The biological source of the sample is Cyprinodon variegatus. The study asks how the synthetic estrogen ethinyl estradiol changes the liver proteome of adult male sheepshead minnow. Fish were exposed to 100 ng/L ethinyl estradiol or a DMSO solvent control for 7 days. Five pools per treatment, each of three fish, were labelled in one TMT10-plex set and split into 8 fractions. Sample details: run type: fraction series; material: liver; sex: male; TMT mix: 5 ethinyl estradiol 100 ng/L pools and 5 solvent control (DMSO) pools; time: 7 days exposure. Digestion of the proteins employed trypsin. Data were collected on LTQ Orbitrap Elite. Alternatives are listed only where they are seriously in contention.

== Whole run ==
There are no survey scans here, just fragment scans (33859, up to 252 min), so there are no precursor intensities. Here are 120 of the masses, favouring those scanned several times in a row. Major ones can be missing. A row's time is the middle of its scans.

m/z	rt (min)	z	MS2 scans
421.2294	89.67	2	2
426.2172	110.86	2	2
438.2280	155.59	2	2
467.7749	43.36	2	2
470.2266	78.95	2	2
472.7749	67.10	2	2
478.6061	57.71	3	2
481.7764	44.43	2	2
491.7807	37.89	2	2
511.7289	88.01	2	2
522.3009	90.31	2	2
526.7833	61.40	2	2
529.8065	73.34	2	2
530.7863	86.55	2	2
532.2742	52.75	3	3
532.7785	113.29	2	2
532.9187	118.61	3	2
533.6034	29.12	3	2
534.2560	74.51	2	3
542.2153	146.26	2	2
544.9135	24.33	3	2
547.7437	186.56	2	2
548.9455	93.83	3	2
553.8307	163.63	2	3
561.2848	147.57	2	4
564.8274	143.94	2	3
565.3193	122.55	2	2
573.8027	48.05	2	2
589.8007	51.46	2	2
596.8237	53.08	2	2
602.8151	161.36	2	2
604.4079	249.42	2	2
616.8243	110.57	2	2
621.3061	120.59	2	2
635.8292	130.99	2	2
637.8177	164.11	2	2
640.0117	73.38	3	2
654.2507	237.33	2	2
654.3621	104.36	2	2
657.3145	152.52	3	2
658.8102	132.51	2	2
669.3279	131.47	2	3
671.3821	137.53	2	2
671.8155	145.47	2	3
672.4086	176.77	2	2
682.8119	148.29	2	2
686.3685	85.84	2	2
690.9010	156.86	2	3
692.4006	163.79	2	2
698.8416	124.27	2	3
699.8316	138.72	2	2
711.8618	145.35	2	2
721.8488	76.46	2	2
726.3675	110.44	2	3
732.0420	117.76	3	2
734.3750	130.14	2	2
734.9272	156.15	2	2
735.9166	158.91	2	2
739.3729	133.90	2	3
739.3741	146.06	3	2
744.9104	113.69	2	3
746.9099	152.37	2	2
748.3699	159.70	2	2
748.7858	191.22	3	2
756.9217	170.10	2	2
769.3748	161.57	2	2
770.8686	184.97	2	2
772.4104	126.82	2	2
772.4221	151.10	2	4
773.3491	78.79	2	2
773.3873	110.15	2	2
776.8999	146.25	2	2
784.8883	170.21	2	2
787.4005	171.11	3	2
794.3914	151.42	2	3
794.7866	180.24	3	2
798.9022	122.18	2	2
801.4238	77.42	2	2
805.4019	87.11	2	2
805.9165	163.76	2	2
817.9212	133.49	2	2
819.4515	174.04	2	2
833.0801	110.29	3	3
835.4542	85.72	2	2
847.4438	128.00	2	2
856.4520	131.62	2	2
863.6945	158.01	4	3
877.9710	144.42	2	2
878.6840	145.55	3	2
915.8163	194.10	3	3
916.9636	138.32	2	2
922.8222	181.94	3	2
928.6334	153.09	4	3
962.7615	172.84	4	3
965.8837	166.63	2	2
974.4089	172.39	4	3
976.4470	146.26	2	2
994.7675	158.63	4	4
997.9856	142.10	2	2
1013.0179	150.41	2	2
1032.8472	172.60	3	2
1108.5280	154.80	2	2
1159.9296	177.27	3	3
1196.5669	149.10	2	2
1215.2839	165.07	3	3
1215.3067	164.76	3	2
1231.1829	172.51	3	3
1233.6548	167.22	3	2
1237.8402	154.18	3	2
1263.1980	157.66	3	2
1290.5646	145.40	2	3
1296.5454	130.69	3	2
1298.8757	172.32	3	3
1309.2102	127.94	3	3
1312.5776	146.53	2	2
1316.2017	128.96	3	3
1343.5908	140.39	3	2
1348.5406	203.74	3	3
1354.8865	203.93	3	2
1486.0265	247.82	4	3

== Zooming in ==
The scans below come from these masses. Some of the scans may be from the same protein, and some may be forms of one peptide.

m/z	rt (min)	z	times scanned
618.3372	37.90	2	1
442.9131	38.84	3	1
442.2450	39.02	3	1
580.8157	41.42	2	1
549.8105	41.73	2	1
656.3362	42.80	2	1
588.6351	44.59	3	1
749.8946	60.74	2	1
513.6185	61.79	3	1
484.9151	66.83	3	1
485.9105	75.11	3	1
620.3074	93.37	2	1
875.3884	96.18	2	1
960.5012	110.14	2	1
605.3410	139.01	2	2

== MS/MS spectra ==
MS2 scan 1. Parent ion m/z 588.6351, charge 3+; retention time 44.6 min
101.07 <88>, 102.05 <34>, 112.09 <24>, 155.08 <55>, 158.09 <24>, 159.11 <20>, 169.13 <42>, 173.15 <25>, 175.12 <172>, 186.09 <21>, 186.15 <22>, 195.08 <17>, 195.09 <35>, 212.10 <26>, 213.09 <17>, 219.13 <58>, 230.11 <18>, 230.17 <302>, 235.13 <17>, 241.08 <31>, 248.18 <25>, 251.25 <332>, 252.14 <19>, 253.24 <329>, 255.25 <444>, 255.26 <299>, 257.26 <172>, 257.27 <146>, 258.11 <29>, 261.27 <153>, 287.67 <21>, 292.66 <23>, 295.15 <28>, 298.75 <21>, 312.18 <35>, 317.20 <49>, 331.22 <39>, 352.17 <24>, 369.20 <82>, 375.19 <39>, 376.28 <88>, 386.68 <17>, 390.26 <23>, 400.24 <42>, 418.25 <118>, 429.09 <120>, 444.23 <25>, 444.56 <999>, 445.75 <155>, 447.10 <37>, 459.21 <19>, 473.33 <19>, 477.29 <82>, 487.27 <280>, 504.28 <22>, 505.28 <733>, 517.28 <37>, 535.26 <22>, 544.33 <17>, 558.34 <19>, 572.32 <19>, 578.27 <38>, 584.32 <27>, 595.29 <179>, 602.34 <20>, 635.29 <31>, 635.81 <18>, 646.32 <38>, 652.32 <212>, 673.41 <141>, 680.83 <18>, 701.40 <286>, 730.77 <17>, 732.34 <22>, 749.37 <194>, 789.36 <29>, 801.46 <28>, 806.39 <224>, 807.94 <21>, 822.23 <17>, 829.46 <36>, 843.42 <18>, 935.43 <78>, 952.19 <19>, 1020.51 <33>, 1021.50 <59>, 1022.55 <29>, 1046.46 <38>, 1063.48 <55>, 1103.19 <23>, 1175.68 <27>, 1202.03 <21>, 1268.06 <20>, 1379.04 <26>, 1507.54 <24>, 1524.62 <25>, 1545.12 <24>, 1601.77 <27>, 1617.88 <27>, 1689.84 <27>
Assignment: [TMT6plex]-STSPVQEGPGPEGHR
Conf.: 99%
From: Coronin (A0A3Q2FRE5)
Annotated peaks: immonium Q (101.07); immonium E (102.05); immonium R-17 (112.09); y1-17 (158.09); y1 (175.12); int. GPG (212.10); tag ion (230.17); y2-17 (295.15); y2 (312.18); b1 (317.20); y3-17 (352.17); y3 (369.20); y7^2+ (375.19); a2 (390.26); b2-18 (400.24); b2 (418.25); y9-18^2+ (459.21); a3 (477.29); b3-18 (487.27); b3 (505.28); y5-17 (578.27); b4-18 (584.32); y5 (595.29); b4 (602.34); y6-17 (635.29); y6 (652.32); a5 (673.41); b5 (701.40); y7-17 (732.34); y7 (749.37); y8-17 (789.36); y8 (806.39); b6 (829.46); y9 (935.43); y10-17 (1046.46); y10 (1063.48)

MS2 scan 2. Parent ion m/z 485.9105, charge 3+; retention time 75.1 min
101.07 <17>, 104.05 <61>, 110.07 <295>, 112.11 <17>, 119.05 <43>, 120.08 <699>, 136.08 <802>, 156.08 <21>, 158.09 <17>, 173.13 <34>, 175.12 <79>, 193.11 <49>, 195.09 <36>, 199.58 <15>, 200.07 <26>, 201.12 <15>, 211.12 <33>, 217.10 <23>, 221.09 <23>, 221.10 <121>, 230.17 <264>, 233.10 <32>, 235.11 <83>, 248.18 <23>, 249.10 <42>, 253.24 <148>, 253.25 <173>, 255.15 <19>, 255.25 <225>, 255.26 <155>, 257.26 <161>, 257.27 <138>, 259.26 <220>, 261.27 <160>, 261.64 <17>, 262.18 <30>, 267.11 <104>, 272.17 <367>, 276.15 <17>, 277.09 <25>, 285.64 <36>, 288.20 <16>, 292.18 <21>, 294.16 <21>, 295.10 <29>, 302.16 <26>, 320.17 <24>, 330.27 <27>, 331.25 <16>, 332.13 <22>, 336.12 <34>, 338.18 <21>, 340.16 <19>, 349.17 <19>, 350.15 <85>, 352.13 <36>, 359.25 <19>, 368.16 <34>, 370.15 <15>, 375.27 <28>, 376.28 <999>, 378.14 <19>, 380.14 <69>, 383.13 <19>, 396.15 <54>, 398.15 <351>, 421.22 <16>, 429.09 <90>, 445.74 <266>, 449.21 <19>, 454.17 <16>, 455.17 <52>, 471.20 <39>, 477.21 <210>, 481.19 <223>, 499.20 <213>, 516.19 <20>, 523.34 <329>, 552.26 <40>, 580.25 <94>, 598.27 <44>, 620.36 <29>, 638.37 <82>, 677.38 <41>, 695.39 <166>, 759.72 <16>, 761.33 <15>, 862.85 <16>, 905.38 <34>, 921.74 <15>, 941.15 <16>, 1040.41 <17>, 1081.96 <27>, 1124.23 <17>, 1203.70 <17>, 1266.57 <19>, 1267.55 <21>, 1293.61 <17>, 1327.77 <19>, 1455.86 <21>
Assignment: MEHTVYGDFK[TMT6plex]
Conf.: 99%
From: Glycine N-methyltransferase (A0A3Q2CRK8)
Annotated peaks: immonium M (104.05); immonium H (110.07); immonium F (120.08); immonium Y (136.08); int. TV-28 (173.13); b3^2+ (199.58); int. TV (201.12); int. YG (221.09); tag ion (230.17); a2 (233.10); int. EH-18 (249.10); y2^2+ (262.18); int. EH (267.11); int. HTV-18 (320.17); int. YGD (336.12); int. HTV (338.18); int. EHT-18 (350.15); y1-17 (359.25); int. EHT (368.16); a3 (370.15); y1 (376.28); b3-18 (380.14); b3 (398.15); y5-17^2+ (421.22); a4 (471.20); b4-18 (481.19); b4 (499.20); y2 (523.34); b5-18 (580.25); b5 (598.27); y3-18 (620.36); y3 (638.37); y4-18 (677.38); y4 (695.39); b6 (761.33)

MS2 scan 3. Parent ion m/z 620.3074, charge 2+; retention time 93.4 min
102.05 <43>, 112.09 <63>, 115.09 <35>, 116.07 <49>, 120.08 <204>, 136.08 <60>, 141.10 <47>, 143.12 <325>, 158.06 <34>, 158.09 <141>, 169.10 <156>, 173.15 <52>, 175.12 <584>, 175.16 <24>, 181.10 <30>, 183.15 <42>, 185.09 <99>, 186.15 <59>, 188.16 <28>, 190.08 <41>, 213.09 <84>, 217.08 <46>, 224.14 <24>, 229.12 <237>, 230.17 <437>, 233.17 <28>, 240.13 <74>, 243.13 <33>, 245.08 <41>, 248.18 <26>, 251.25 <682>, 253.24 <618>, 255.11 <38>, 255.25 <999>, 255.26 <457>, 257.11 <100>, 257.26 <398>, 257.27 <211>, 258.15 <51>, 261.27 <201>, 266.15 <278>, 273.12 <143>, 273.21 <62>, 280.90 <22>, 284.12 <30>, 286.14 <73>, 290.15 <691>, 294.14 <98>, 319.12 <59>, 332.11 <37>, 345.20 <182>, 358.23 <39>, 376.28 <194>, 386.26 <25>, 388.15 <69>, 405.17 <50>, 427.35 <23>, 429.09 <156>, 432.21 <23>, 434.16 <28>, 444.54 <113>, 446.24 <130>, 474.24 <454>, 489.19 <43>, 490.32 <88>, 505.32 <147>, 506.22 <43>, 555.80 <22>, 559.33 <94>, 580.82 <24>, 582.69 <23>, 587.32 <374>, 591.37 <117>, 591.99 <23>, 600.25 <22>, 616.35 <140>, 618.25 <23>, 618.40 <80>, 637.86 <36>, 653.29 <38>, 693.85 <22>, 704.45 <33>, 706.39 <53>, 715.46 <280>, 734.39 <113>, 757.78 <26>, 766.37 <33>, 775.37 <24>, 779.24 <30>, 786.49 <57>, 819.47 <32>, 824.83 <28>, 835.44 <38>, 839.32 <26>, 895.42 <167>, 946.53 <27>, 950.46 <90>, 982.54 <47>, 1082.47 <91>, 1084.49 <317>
Assignment: [TMT6plex]-DELFTDDR
Conf.: 99%
From: Carnitine O-palmitoyltransferase 2, mitochondrial (A0A3Q2CFS4)
Annotated peaks: immonium E (102.05); immonium R-17 (112.09); immonium F (120.08); y1-17 (158.09); y1 (175.12); tag ion (230.17); y2-17 (273.12); y2 (290.15); int. TDD (332.11); b1 (345.20); y3-17 (388.15); y3 (405.17); a2 (446.24); b2 (474.24); y4-17 (489.19); y4 (506.22); a3 (559.33); b3 (587.32); y5 (653.29); a4 (706.39); b4 (734.39); y6 (766.37); b5 (835.44); y7 (895.42); b6 (950.46)

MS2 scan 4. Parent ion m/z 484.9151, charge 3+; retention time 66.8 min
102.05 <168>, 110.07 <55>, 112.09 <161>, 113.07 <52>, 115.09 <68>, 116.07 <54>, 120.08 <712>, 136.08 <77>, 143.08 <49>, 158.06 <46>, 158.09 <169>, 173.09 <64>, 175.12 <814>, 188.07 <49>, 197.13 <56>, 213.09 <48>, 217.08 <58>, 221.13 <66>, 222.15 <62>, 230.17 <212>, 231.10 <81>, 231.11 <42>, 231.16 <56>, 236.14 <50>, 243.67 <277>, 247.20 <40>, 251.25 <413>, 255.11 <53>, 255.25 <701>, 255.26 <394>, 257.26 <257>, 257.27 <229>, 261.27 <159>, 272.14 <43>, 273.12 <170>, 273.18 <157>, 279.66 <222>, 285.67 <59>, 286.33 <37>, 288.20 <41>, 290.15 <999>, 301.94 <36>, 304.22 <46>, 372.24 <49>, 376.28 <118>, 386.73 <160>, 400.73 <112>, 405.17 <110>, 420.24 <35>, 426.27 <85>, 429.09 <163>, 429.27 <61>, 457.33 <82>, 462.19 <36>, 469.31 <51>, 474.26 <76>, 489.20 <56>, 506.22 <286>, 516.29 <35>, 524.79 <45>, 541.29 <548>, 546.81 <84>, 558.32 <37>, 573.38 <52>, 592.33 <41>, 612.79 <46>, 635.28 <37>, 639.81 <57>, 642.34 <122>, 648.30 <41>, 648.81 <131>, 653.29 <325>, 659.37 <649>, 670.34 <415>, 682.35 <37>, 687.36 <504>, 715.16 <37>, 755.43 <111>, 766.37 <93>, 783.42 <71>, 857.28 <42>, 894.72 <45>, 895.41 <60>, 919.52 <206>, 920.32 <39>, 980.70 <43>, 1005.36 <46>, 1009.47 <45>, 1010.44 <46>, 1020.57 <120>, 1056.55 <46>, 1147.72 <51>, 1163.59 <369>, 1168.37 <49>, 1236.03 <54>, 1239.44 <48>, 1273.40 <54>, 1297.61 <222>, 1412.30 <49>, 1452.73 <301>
Relative to scan 3, this peptide measures about 213.12 Da heavier. Shared peaks include that scan's y1, y2, y3, y4, y5, y6 and y7. Moved by the same mass: that scan's b1 to 558.32 (b3 here), b2 to 687.36 (b4 here), b6 to 1163.59 (b8 here).
Assignment: [TMT6plex]-GRDELFTDDR
Conf.: 99%
From: Carnitine O-palmitoyltransferase 2, mitochondrial (A0A3Q2CFS4)
Annotated peaks: immonium E (102.05); immonium R-17 (112.09); immonium F (120.08); y1-17 (158.09); y1 (175.12); int. TD (217.08); b2^2+ (222.15); tag ion (230.17); y2-18 (272.14); y2-17 (273.12); b3^2+ (279.66); y2 (290.15); b5^2+ (400.73); y3 (405.17); b2-17 (426.27); b6^2+ (474.26); y4-17 (489.20); y4 (506.22); b7^2+ (524.79); b3-17 (541.29); b3 (558.32); y5-18 (635.28); b9^2+ (639.81); y5 (653.29); a4 (659.37); b4-17 (670.34); b4 (687.36); y6 (766.37); b5-17 (783.42); y7 (895.41); y8 (1010.44); b8 (1163.59); precursor (1452.73)

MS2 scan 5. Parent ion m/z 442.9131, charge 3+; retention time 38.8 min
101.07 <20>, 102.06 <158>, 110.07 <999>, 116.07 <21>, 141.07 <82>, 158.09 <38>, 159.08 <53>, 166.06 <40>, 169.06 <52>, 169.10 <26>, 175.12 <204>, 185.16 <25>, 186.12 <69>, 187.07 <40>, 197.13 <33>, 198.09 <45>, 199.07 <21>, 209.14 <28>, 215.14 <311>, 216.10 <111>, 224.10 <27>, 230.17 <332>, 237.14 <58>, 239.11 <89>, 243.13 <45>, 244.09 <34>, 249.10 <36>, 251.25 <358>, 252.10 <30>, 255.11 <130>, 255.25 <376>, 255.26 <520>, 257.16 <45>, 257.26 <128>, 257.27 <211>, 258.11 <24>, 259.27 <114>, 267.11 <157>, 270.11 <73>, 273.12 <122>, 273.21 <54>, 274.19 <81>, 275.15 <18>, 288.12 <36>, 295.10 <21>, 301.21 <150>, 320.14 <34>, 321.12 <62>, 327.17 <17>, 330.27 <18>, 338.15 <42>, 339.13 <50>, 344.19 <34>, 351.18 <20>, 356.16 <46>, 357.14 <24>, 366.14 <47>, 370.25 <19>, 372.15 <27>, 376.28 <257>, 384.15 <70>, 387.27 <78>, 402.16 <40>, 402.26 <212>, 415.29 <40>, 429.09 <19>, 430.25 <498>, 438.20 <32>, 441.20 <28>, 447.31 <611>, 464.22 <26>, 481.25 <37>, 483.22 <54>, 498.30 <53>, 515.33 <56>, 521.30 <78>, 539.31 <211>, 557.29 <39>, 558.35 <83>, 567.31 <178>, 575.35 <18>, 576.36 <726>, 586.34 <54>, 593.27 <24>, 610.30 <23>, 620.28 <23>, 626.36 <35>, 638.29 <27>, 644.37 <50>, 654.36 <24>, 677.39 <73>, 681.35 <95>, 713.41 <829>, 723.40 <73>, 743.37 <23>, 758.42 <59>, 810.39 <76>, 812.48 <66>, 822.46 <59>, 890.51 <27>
Assignment: [TMT6plex]-AEHNEQLVR selected as M+2
Conf.: 99%
From: Carnitine O-palmitoyltransferase 2, mitochondrial (A0A3Q2CFS4)
Annotated peaks: immonium Q (101.07); immonium E (102.06); immonium H (110.07); y1-17 (158.09); y1 (175.12); tag ion (230.17); y2-17 (257.16); a1 (273.21); y2 (274.19); b3-18^2+ (275.15); b1 (301.21); y3-17 (370.25); int. NEQ (372.15); y3 (387.27); a2 (402.26); b2 (430.25); y4-17 (498.30); y4 (515.33); a3 (539.31); b3 (567.31); y5-18 (626.36); y5 (644.37); b4 (681.35); y6 (758.42); b5 (810.39)

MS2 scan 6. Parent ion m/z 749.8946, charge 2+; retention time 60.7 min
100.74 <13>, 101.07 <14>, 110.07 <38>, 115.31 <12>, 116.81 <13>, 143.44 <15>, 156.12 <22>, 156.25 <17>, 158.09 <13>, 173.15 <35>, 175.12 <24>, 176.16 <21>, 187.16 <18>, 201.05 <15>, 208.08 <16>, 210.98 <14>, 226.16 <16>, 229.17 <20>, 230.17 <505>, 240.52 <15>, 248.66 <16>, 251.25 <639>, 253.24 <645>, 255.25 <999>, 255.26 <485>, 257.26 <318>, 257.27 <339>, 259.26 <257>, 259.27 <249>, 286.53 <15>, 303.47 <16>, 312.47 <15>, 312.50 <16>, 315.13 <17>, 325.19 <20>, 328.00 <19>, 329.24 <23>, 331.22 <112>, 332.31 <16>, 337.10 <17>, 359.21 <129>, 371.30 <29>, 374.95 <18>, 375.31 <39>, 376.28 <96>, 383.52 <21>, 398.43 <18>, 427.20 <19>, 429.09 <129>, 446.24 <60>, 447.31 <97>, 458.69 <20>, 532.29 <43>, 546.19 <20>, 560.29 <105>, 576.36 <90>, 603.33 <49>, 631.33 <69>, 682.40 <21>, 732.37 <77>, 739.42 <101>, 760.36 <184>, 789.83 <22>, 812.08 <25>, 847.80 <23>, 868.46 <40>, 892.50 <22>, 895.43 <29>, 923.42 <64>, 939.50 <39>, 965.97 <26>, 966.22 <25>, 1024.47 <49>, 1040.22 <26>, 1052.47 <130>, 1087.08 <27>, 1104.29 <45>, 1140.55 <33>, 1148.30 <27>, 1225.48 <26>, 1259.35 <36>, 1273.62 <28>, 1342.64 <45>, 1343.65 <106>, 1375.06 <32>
Assignment: [TMT6plex]-ESNAEYEAK[TMT6plex]
Conf.: 99%
From: ADP-ribosylation factor GTPase activating protein 2 (A0A3Q2E4Y5)
Annotated peaks: tag ion (230.17); a1 (331.22); b1 (359.21); y1 (376.28); b2 (446.24); y2 (447.31); a3 (532.29); b3 (560.29); y3 (576.36); a4 (603.33); b4 (631.33); a5 (732.37); y4 (739.42); b5 (760.36); y5 (868.46); b6 (923.42); y6 (939.50); a7 (1024.47); b7 (1052.47)

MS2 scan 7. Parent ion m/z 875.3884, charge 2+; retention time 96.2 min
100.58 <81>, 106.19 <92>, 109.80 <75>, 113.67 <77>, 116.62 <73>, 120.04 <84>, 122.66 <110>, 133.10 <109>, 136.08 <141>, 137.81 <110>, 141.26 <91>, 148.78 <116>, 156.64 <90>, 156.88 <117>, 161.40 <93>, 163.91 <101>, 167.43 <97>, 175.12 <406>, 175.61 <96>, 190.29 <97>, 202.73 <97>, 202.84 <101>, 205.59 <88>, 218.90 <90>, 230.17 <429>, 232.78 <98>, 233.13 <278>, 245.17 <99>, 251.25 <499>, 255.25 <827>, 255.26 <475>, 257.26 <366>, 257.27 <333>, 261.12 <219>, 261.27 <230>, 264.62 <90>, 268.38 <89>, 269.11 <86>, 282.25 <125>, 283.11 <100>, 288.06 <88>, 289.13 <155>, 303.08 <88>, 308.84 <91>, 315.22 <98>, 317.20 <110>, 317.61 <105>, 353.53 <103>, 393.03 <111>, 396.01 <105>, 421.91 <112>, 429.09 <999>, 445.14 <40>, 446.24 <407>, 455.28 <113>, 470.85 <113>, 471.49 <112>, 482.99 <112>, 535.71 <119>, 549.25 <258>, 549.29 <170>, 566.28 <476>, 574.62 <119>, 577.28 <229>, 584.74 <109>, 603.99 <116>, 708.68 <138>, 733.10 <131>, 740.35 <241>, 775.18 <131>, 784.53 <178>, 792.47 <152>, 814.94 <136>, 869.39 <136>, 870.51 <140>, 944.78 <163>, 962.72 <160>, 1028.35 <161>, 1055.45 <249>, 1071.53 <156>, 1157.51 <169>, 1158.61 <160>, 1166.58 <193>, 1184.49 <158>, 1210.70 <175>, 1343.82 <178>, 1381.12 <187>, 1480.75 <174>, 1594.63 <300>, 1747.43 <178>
Assignment: [TMT6plex]-SEMYEEGEPYMR
Conf.: 99%
From: Si:ch211-150o23.2 (A0A3Q2DTR5)
Annotated peaks: immonium Y (136.08); y1 (175.12); tag ion (230.17); y2-17 (289.13); b1 (317.20); b2 (446.24); y4-17 (549.25); a3 (549.29); y4 (566.28); b3 (577.28); b4 (740.35); b5 (869.39); b7 (1055.45); b8 (1184.49)

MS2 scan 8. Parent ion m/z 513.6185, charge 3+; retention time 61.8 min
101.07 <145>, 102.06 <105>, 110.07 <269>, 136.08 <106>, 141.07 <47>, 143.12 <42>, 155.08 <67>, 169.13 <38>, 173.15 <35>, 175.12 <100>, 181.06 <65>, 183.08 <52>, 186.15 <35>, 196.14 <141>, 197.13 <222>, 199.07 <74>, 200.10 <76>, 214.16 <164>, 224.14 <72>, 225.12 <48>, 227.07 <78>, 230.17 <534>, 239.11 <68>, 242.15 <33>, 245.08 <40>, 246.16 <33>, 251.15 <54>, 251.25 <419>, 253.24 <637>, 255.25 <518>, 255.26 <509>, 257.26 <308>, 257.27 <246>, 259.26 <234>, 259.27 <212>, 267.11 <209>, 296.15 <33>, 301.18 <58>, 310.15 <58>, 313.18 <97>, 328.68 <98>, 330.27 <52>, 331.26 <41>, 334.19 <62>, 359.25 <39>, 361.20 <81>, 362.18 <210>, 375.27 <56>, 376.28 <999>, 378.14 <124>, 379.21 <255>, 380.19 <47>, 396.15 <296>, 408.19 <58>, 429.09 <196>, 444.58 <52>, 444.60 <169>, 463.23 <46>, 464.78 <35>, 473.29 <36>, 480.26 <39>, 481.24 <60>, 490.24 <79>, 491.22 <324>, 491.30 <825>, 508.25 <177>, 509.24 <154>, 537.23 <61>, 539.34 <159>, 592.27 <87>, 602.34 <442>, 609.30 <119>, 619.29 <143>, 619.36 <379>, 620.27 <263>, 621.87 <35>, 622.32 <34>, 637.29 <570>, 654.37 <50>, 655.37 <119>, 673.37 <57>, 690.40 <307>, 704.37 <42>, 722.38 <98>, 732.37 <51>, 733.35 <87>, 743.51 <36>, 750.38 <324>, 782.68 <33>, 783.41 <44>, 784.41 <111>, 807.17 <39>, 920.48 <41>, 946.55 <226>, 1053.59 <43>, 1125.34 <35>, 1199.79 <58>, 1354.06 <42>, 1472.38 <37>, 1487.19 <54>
Assignment: QLHEELVAQDK[TMT6plex]
Conf.: 99%
From: Carnitine O-palmitoyltransferase 2, mitochondrial (A0A3Q2CFS4)
Annotated peaks: a1 (101.07); immonium E (102.06); immonium H (110.07); int. AQ (200.10); a2 (214.16); b2-18 (224.14); b2-17 (225.12); tag ion (230.17); int. HE-28 (239.11); b2 (242.15); y2^2+ (246.16); int. LH (251.15); int. HE (267.11); y3-18^2+ (301.18); b5-18^2+ (310.15); y1-17 (359.25); b3-18 (361.20); b3-17 (362.18); y1 (376.28); int. HEE-18 (378.14); b3 (379.21); int. LHE (380.19); int. HEE (396.15); y2-18 (473.29); a4 (480.26); b4-18 (490.24); b4-17 (491.22); y2 (491.30); b4 (508.25); int. LHEE (509.24); y3-17 (602.34); a5 (609.30); b5-18 (619.29); y3 (619.36); b5-17 (620.27); b5 (637.29); y4-17 (673.37); y4 (690.40); a6 (722.38); b6-18 (732.37); b6-17 (733.35); b6 (750.38); b8 (920.48)

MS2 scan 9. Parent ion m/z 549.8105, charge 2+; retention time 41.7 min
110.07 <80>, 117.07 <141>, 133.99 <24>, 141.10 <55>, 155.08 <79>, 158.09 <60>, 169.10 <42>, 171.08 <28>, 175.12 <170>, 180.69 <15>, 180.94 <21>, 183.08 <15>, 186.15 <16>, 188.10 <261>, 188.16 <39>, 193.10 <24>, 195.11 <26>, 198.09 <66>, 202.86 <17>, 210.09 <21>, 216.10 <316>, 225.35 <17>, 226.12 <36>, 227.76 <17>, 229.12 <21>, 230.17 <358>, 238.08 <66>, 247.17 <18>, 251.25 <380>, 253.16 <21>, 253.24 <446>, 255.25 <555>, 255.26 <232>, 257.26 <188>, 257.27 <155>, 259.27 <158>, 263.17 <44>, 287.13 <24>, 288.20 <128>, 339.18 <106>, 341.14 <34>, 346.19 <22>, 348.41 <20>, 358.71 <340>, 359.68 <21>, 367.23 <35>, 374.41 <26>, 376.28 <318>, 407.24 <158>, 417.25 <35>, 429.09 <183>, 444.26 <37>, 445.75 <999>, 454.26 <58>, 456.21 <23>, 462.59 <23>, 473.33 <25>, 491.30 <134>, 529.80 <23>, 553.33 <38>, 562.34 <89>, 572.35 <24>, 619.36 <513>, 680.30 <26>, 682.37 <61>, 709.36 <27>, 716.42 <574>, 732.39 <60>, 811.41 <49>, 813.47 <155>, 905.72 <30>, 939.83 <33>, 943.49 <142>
Assignment: [TMT6plex]-HSVEELR
Conf.: 80%
From: Carnitine O-palmitoyltransferase 2, mitochondrial (A0A3Q2CFS4), if the peptide is right
Annotated peaks: immonium H (110.07); y1-17 (158.09); y1 (175.12); tag ion (230.17); y2 (288.20); b1 (367.23); y3 (417.25); b2 (454.26); b3 (553.33); b4 (682.37); y6 (732.39); b5 (811.41)

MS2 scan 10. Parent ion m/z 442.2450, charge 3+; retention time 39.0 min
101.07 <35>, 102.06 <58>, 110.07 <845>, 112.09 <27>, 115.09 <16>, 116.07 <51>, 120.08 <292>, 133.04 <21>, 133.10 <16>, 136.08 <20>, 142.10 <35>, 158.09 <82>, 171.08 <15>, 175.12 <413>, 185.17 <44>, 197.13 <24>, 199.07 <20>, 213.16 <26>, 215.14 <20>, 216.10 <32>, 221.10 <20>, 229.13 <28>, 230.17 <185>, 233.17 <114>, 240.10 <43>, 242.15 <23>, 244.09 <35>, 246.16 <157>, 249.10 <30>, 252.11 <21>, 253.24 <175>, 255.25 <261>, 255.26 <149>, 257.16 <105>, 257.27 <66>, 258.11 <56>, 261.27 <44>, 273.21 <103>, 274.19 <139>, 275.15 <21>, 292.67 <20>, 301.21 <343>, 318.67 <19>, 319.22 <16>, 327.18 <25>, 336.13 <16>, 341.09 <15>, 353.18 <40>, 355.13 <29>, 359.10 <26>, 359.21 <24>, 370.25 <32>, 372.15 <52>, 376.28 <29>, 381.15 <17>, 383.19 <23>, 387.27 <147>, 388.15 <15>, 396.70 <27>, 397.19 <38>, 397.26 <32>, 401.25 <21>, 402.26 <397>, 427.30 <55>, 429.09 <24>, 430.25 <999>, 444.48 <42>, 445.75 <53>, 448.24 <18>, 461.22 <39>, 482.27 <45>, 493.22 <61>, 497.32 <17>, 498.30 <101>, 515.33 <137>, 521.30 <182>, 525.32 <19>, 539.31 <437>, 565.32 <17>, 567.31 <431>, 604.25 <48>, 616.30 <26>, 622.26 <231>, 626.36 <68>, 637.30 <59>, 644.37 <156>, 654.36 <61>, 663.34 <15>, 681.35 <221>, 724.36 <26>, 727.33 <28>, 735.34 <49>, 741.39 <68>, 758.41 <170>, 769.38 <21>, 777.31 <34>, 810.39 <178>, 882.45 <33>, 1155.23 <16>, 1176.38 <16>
Assignment: [TMT6plex]-AEHNEQLVR
Conf.: 99%
From: Carnitine O-palmitoyltransferase 2, mitochondrial (A0A3Q2CFS4)
Annotated peaks: immonium Q (101.07); immonium E (102.06); immonium H (110.07); immonium R-17 (112.09); y1-17 (158.09); y1 (175.12); int. LV-28 (185.17); int. LV (213.16); int. NE-28 (216.10); tag ion (230.17); int. EQ-18 (240.10); int. QL (242.15); int. NE (244.09); int. HN (252.11); y2-17 (257.16); int. EQ (258.11); a1 (273.21); y2 (274.19); b3-18^2+ (275.15); b1 (301.21); y3-17 (370.25); int. NEQ (372.15); int. EHN (381.15); y3 (387.27); b5-18^2+ (396.70); b5-17^2+ (397.19); a2 (402.26); b2 (430.25); y7^2+ (448.24); b6-17^2+ (461.22); y4-18 (497.32); y4-17 (498.30); y4 (515.33); a3 (539.31); b3 (567.31); y5-18 (626.36); y5 (644.37); b4-18 (663.34); b4 (681.35); y6-17 (741.39); y6 (758.41); b5 (810.39)

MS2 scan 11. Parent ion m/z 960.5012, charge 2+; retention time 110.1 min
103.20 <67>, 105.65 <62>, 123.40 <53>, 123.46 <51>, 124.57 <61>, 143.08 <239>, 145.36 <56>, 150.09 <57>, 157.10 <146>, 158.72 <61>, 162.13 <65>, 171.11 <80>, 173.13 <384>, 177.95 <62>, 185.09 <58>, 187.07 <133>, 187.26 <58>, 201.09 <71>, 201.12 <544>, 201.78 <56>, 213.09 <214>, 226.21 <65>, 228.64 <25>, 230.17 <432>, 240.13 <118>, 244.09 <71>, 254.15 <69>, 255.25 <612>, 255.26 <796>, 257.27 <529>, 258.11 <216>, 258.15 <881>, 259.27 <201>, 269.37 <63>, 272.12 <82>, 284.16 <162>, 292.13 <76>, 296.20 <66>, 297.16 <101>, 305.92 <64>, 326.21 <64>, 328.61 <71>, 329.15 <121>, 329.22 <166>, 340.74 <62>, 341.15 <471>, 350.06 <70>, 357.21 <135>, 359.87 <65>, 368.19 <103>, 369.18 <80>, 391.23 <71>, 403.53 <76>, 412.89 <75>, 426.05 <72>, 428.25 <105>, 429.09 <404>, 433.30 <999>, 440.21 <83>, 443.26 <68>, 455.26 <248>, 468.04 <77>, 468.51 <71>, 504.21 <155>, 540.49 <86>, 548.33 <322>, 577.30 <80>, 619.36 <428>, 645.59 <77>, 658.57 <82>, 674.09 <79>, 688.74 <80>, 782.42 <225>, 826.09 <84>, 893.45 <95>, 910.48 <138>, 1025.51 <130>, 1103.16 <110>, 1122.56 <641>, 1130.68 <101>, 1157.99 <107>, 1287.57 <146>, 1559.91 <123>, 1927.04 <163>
Assignment: SLGVAAEGLPDQYADGK[TMT6plex]
Conf.: 99%
From: Glycine N-methyltransferase (A0A3Q2CRK8)
Annotated peaks: a2 (173.13); b2 (201.12); tag ion (230.17); b3-18 (240.13); int. ADG (244.09); int. AEG (258.11); b3 (258.15); int. AAE (272.12); int. AAEG (329.15); a4 (329.22); int. PDQ (341.15); b4 (357.21); b5 (428.25); y2 (433.30); int. PDQY (504.21); y3 (548.33); y4 (619.36); y5 (782.42); y6-17 (893.45); y6 (910.48); y7 (1025.51); y8 (1122.56)

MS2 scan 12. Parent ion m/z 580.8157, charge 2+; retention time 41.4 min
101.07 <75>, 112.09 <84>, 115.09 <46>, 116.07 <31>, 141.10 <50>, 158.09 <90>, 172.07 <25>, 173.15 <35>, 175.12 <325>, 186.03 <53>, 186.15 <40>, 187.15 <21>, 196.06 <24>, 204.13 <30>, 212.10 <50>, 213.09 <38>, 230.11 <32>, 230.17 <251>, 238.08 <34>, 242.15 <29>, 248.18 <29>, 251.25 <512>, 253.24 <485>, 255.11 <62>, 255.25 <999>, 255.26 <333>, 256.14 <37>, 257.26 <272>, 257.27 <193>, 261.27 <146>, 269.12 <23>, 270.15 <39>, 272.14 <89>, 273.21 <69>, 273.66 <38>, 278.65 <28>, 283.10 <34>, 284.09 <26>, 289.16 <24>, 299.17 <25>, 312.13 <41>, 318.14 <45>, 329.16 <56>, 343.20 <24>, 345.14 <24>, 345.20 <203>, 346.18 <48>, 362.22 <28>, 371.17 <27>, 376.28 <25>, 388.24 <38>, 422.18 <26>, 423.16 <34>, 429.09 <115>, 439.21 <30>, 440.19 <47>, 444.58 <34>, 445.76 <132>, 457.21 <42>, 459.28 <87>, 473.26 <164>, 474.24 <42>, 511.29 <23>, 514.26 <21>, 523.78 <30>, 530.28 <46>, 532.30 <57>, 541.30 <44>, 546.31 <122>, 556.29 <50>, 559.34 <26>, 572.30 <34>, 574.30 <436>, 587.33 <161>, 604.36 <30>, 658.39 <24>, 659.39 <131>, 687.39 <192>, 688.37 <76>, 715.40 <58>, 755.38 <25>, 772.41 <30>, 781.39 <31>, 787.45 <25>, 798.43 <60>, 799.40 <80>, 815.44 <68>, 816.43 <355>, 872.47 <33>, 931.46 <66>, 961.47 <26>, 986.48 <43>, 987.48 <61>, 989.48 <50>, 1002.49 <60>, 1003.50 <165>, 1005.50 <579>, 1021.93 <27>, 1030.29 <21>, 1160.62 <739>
Assignment: [TMT6plex]-DQTLQGNR
Conf.: 99%
From: ATG7 autophagy related 7 homolog (S. cerevisiae) (A0A3Q2E3D4)
Annotated peaks: immonium Q (101.07); immonium R-17 (112.09); y1-17 (158.09); y1 (175.12); tag ion (230.17); y2-17 (272.14); y2 (289.16); int. LQG (299.17); y3-17 (329.16); int. QTL (343.20); b1 (345.20); y3 (346.18); y4-17 (457.21); b2 (473.26); y4 (474.24); a3 (546.31); b3-18 (556.29); precursor-17^2+ (572.30); b3 (574.30); y5 (587.33); a4 (659.39); b4 (687.39); y6 (688.37); a5 (787.45); b5-17 (798.43); y7-17 (799.40); b5 (815.44); y7 (816.43); b6 (872.47); precursor (1160.62)

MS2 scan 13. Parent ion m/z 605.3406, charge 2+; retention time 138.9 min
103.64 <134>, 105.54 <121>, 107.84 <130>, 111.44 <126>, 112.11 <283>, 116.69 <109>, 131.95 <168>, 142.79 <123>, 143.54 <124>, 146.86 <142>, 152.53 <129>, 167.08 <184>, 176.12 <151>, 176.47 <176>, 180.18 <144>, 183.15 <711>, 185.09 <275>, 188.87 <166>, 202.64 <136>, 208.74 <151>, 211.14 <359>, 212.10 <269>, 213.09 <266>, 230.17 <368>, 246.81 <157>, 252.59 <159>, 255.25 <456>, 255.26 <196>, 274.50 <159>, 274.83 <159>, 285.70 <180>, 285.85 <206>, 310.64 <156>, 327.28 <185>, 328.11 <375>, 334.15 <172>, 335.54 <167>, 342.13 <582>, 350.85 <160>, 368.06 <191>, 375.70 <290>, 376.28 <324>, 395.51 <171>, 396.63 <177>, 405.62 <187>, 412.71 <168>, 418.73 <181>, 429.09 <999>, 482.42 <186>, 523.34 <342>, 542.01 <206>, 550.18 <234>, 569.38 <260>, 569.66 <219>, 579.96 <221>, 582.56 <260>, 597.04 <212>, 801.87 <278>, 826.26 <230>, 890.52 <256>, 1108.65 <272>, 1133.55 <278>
Assignment: unknown

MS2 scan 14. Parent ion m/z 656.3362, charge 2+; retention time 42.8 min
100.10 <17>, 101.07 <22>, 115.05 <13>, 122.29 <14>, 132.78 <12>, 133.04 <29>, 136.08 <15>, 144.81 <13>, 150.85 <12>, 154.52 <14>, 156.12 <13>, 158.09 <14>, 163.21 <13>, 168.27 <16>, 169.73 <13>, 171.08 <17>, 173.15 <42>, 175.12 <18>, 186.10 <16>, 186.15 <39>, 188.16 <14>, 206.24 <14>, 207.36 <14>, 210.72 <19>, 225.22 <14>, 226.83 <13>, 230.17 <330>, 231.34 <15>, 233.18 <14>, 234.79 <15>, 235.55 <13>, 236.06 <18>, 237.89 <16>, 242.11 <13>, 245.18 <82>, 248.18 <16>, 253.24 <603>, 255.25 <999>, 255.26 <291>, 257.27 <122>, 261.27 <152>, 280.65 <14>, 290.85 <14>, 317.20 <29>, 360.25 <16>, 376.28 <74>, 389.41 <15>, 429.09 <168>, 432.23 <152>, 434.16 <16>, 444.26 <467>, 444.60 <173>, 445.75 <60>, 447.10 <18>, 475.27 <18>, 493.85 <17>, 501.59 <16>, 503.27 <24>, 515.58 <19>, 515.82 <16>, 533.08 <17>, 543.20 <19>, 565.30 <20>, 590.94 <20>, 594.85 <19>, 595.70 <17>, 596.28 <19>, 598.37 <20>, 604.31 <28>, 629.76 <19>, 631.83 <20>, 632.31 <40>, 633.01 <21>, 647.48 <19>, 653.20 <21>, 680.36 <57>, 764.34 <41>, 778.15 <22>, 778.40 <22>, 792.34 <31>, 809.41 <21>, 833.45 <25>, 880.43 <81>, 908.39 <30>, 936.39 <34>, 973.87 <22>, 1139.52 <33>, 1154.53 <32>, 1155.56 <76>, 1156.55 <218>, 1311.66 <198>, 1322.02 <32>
Assignment: [TMT6plex]-SDAEC[Carbamidomethyl]GSK[TMT6plex]
Conf.: 90%
From: Beta-2-glycoprotein 1 (A0A3Q2CLK6)
Annotated peaks: immonium C(cam) (133.04); tag ion (230.17); b1 (317.20); y1 (376.28); b2 (432.23); a3 (475.27); b3 (503.27); a4 (604.31); b4 (632.31); y4 (680.36); a5 (764.34); b5 (792.34); y5 (809.41); y6 (880.43); b7 (936.39); precursor (1311.66)

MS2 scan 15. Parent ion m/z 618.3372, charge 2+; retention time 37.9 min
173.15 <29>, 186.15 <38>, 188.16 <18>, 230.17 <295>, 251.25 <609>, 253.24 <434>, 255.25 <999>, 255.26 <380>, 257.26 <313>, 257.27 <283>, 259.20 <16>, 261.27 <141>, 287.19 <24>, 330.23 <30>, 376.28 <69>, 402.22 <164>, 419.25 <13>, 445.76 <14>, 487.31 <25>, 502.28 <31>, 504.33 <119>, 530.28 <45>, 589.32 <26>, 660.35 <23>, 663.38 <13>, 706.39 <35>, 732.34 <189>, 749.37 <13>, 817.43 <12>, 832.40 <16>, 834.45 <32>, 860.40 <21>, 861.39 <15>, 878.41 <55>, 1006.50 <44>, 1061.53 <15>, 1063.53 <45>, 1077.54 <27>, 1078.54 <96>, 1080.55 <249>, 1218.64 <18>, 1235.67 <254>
Assignment: [TMT6plex]-GDQSDQK[TMT6plex]
Conf.: 75%
From: Glycine N-methyltransferase (A0A3Q2CRK8), if the peptide is right
Annotated peaks: tag ion (230.17); a1 (259.20); b1 (287.19); y1 (376.28); b2 (402.22); y2-17 (487.31); a3 (502.28); y2 (504.33); b3 (530.28); y4 (706.39); b5 (732.34); y5-17 (817.43); a6 (832.40); y5 (834.45); b6 (860.40); precursor (1235.67)

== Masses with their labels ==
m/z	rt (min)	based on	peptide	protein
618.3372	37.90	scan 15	[TMT6plex]-GDQSDQK[TMT6plex] (uncertain)	Glycine N-methyltransferase (A0A3Q2CRK8), if the peptide is right
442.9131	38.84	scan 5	[TMT6plex]-AEHNEQLVR selected as M+2	Carnitine O-palmitoyltransferase 2, mitochondrial (A0A3Q2CFS4)
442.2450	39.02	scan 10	[TMT6plex]-AEHNEQLVR	Carnitine O-palmitoyltransferase 2, mitochondrial (A0A3Q2CFS4)
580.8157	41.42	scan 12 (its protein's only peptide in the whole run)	[TMT6plex]-DQTLQGNR	ATG7 autophagy related 7 homolog (S. cerevisiae) (A0A3Q2E3D4) (rests on one peptide)
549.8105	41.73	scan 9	[TMT6plex]-HSVEELR (uncertain)	Carnitine O-palmitoyltransferase 2, mitochondrial (A0A3Q2CFS4), if the peptide is right
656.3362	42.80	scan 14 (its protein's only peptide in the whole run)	[TMT6plex]-SDAEC[Carbamidomethyl]GSK[TMT6plex]	Beta-2-glycoprotein 1 (A0A3Q2CLK6) (rests on one peptide)
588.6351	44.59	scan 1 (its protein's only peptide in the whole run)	[TMT6plex]-STSPVQEGPGPEGHR	Coronin (A0A3Q2FRE5) (rests on one peptide)
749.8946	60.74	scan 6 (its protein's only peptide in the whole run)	[TMT6plex]-ESNAEYEAK[TMT6plex]	ADP-ribosylation factor GTPase activating protein 2 (A0A3Q2E4Y5) (rests on one peptide)
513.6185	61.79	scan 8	QLHEELVAQDK[TMT6plex]	Carnitine O-palmitoyltransferase 2, mitochondrial (A0A3Q2CFS4)
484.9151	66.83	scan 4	[TMT6plex]-GRDELFTDDR	Carnitine O-palmitoyltransferase 2, mitochondrial (A0A3Q2CFS4)
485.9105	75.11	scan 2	MEHTVYGDFK[TMT6plex]	Glycine N-methyltransferase (A0A3Q2CRK8)
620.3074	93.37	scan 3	[TMT6plex]-DELFTDDR	Carnitine O-palmitoyltransferase 2, mitochondrial (A0A3Q2CFS4)
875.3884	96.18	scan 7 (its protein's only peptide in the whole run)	[TMT6plex]-SEMYEEGEPYMR	Si:ch211-150o23.2 (A0A3Q2DTR5) (rests on one peptide)
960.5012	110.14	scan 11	SLGVAAEGLPDQYADGK[TMT6plex]	Glycine N-methyltransferase (A0A3Q2CRK8)
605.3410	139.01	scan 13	unknown	-

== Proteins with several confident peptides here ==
- Scans 2 and 11: 2 peptides of Glycine N-methyltransferase (A0A3Q2CRK8). These scans cover residues 11-27 and 265-274 of its 295 residues. Scan 15 may belong here too.
- Scans 3, 4, 5, 8 and 10: 4 peptides of Carnitine O-palmitoyltransferase 2, mitochondrial (A0A3Q2CFS4). These scans cover residues 104-114, 153-161 and 240-249 of its 667 residues. Scan 9 may belong here too.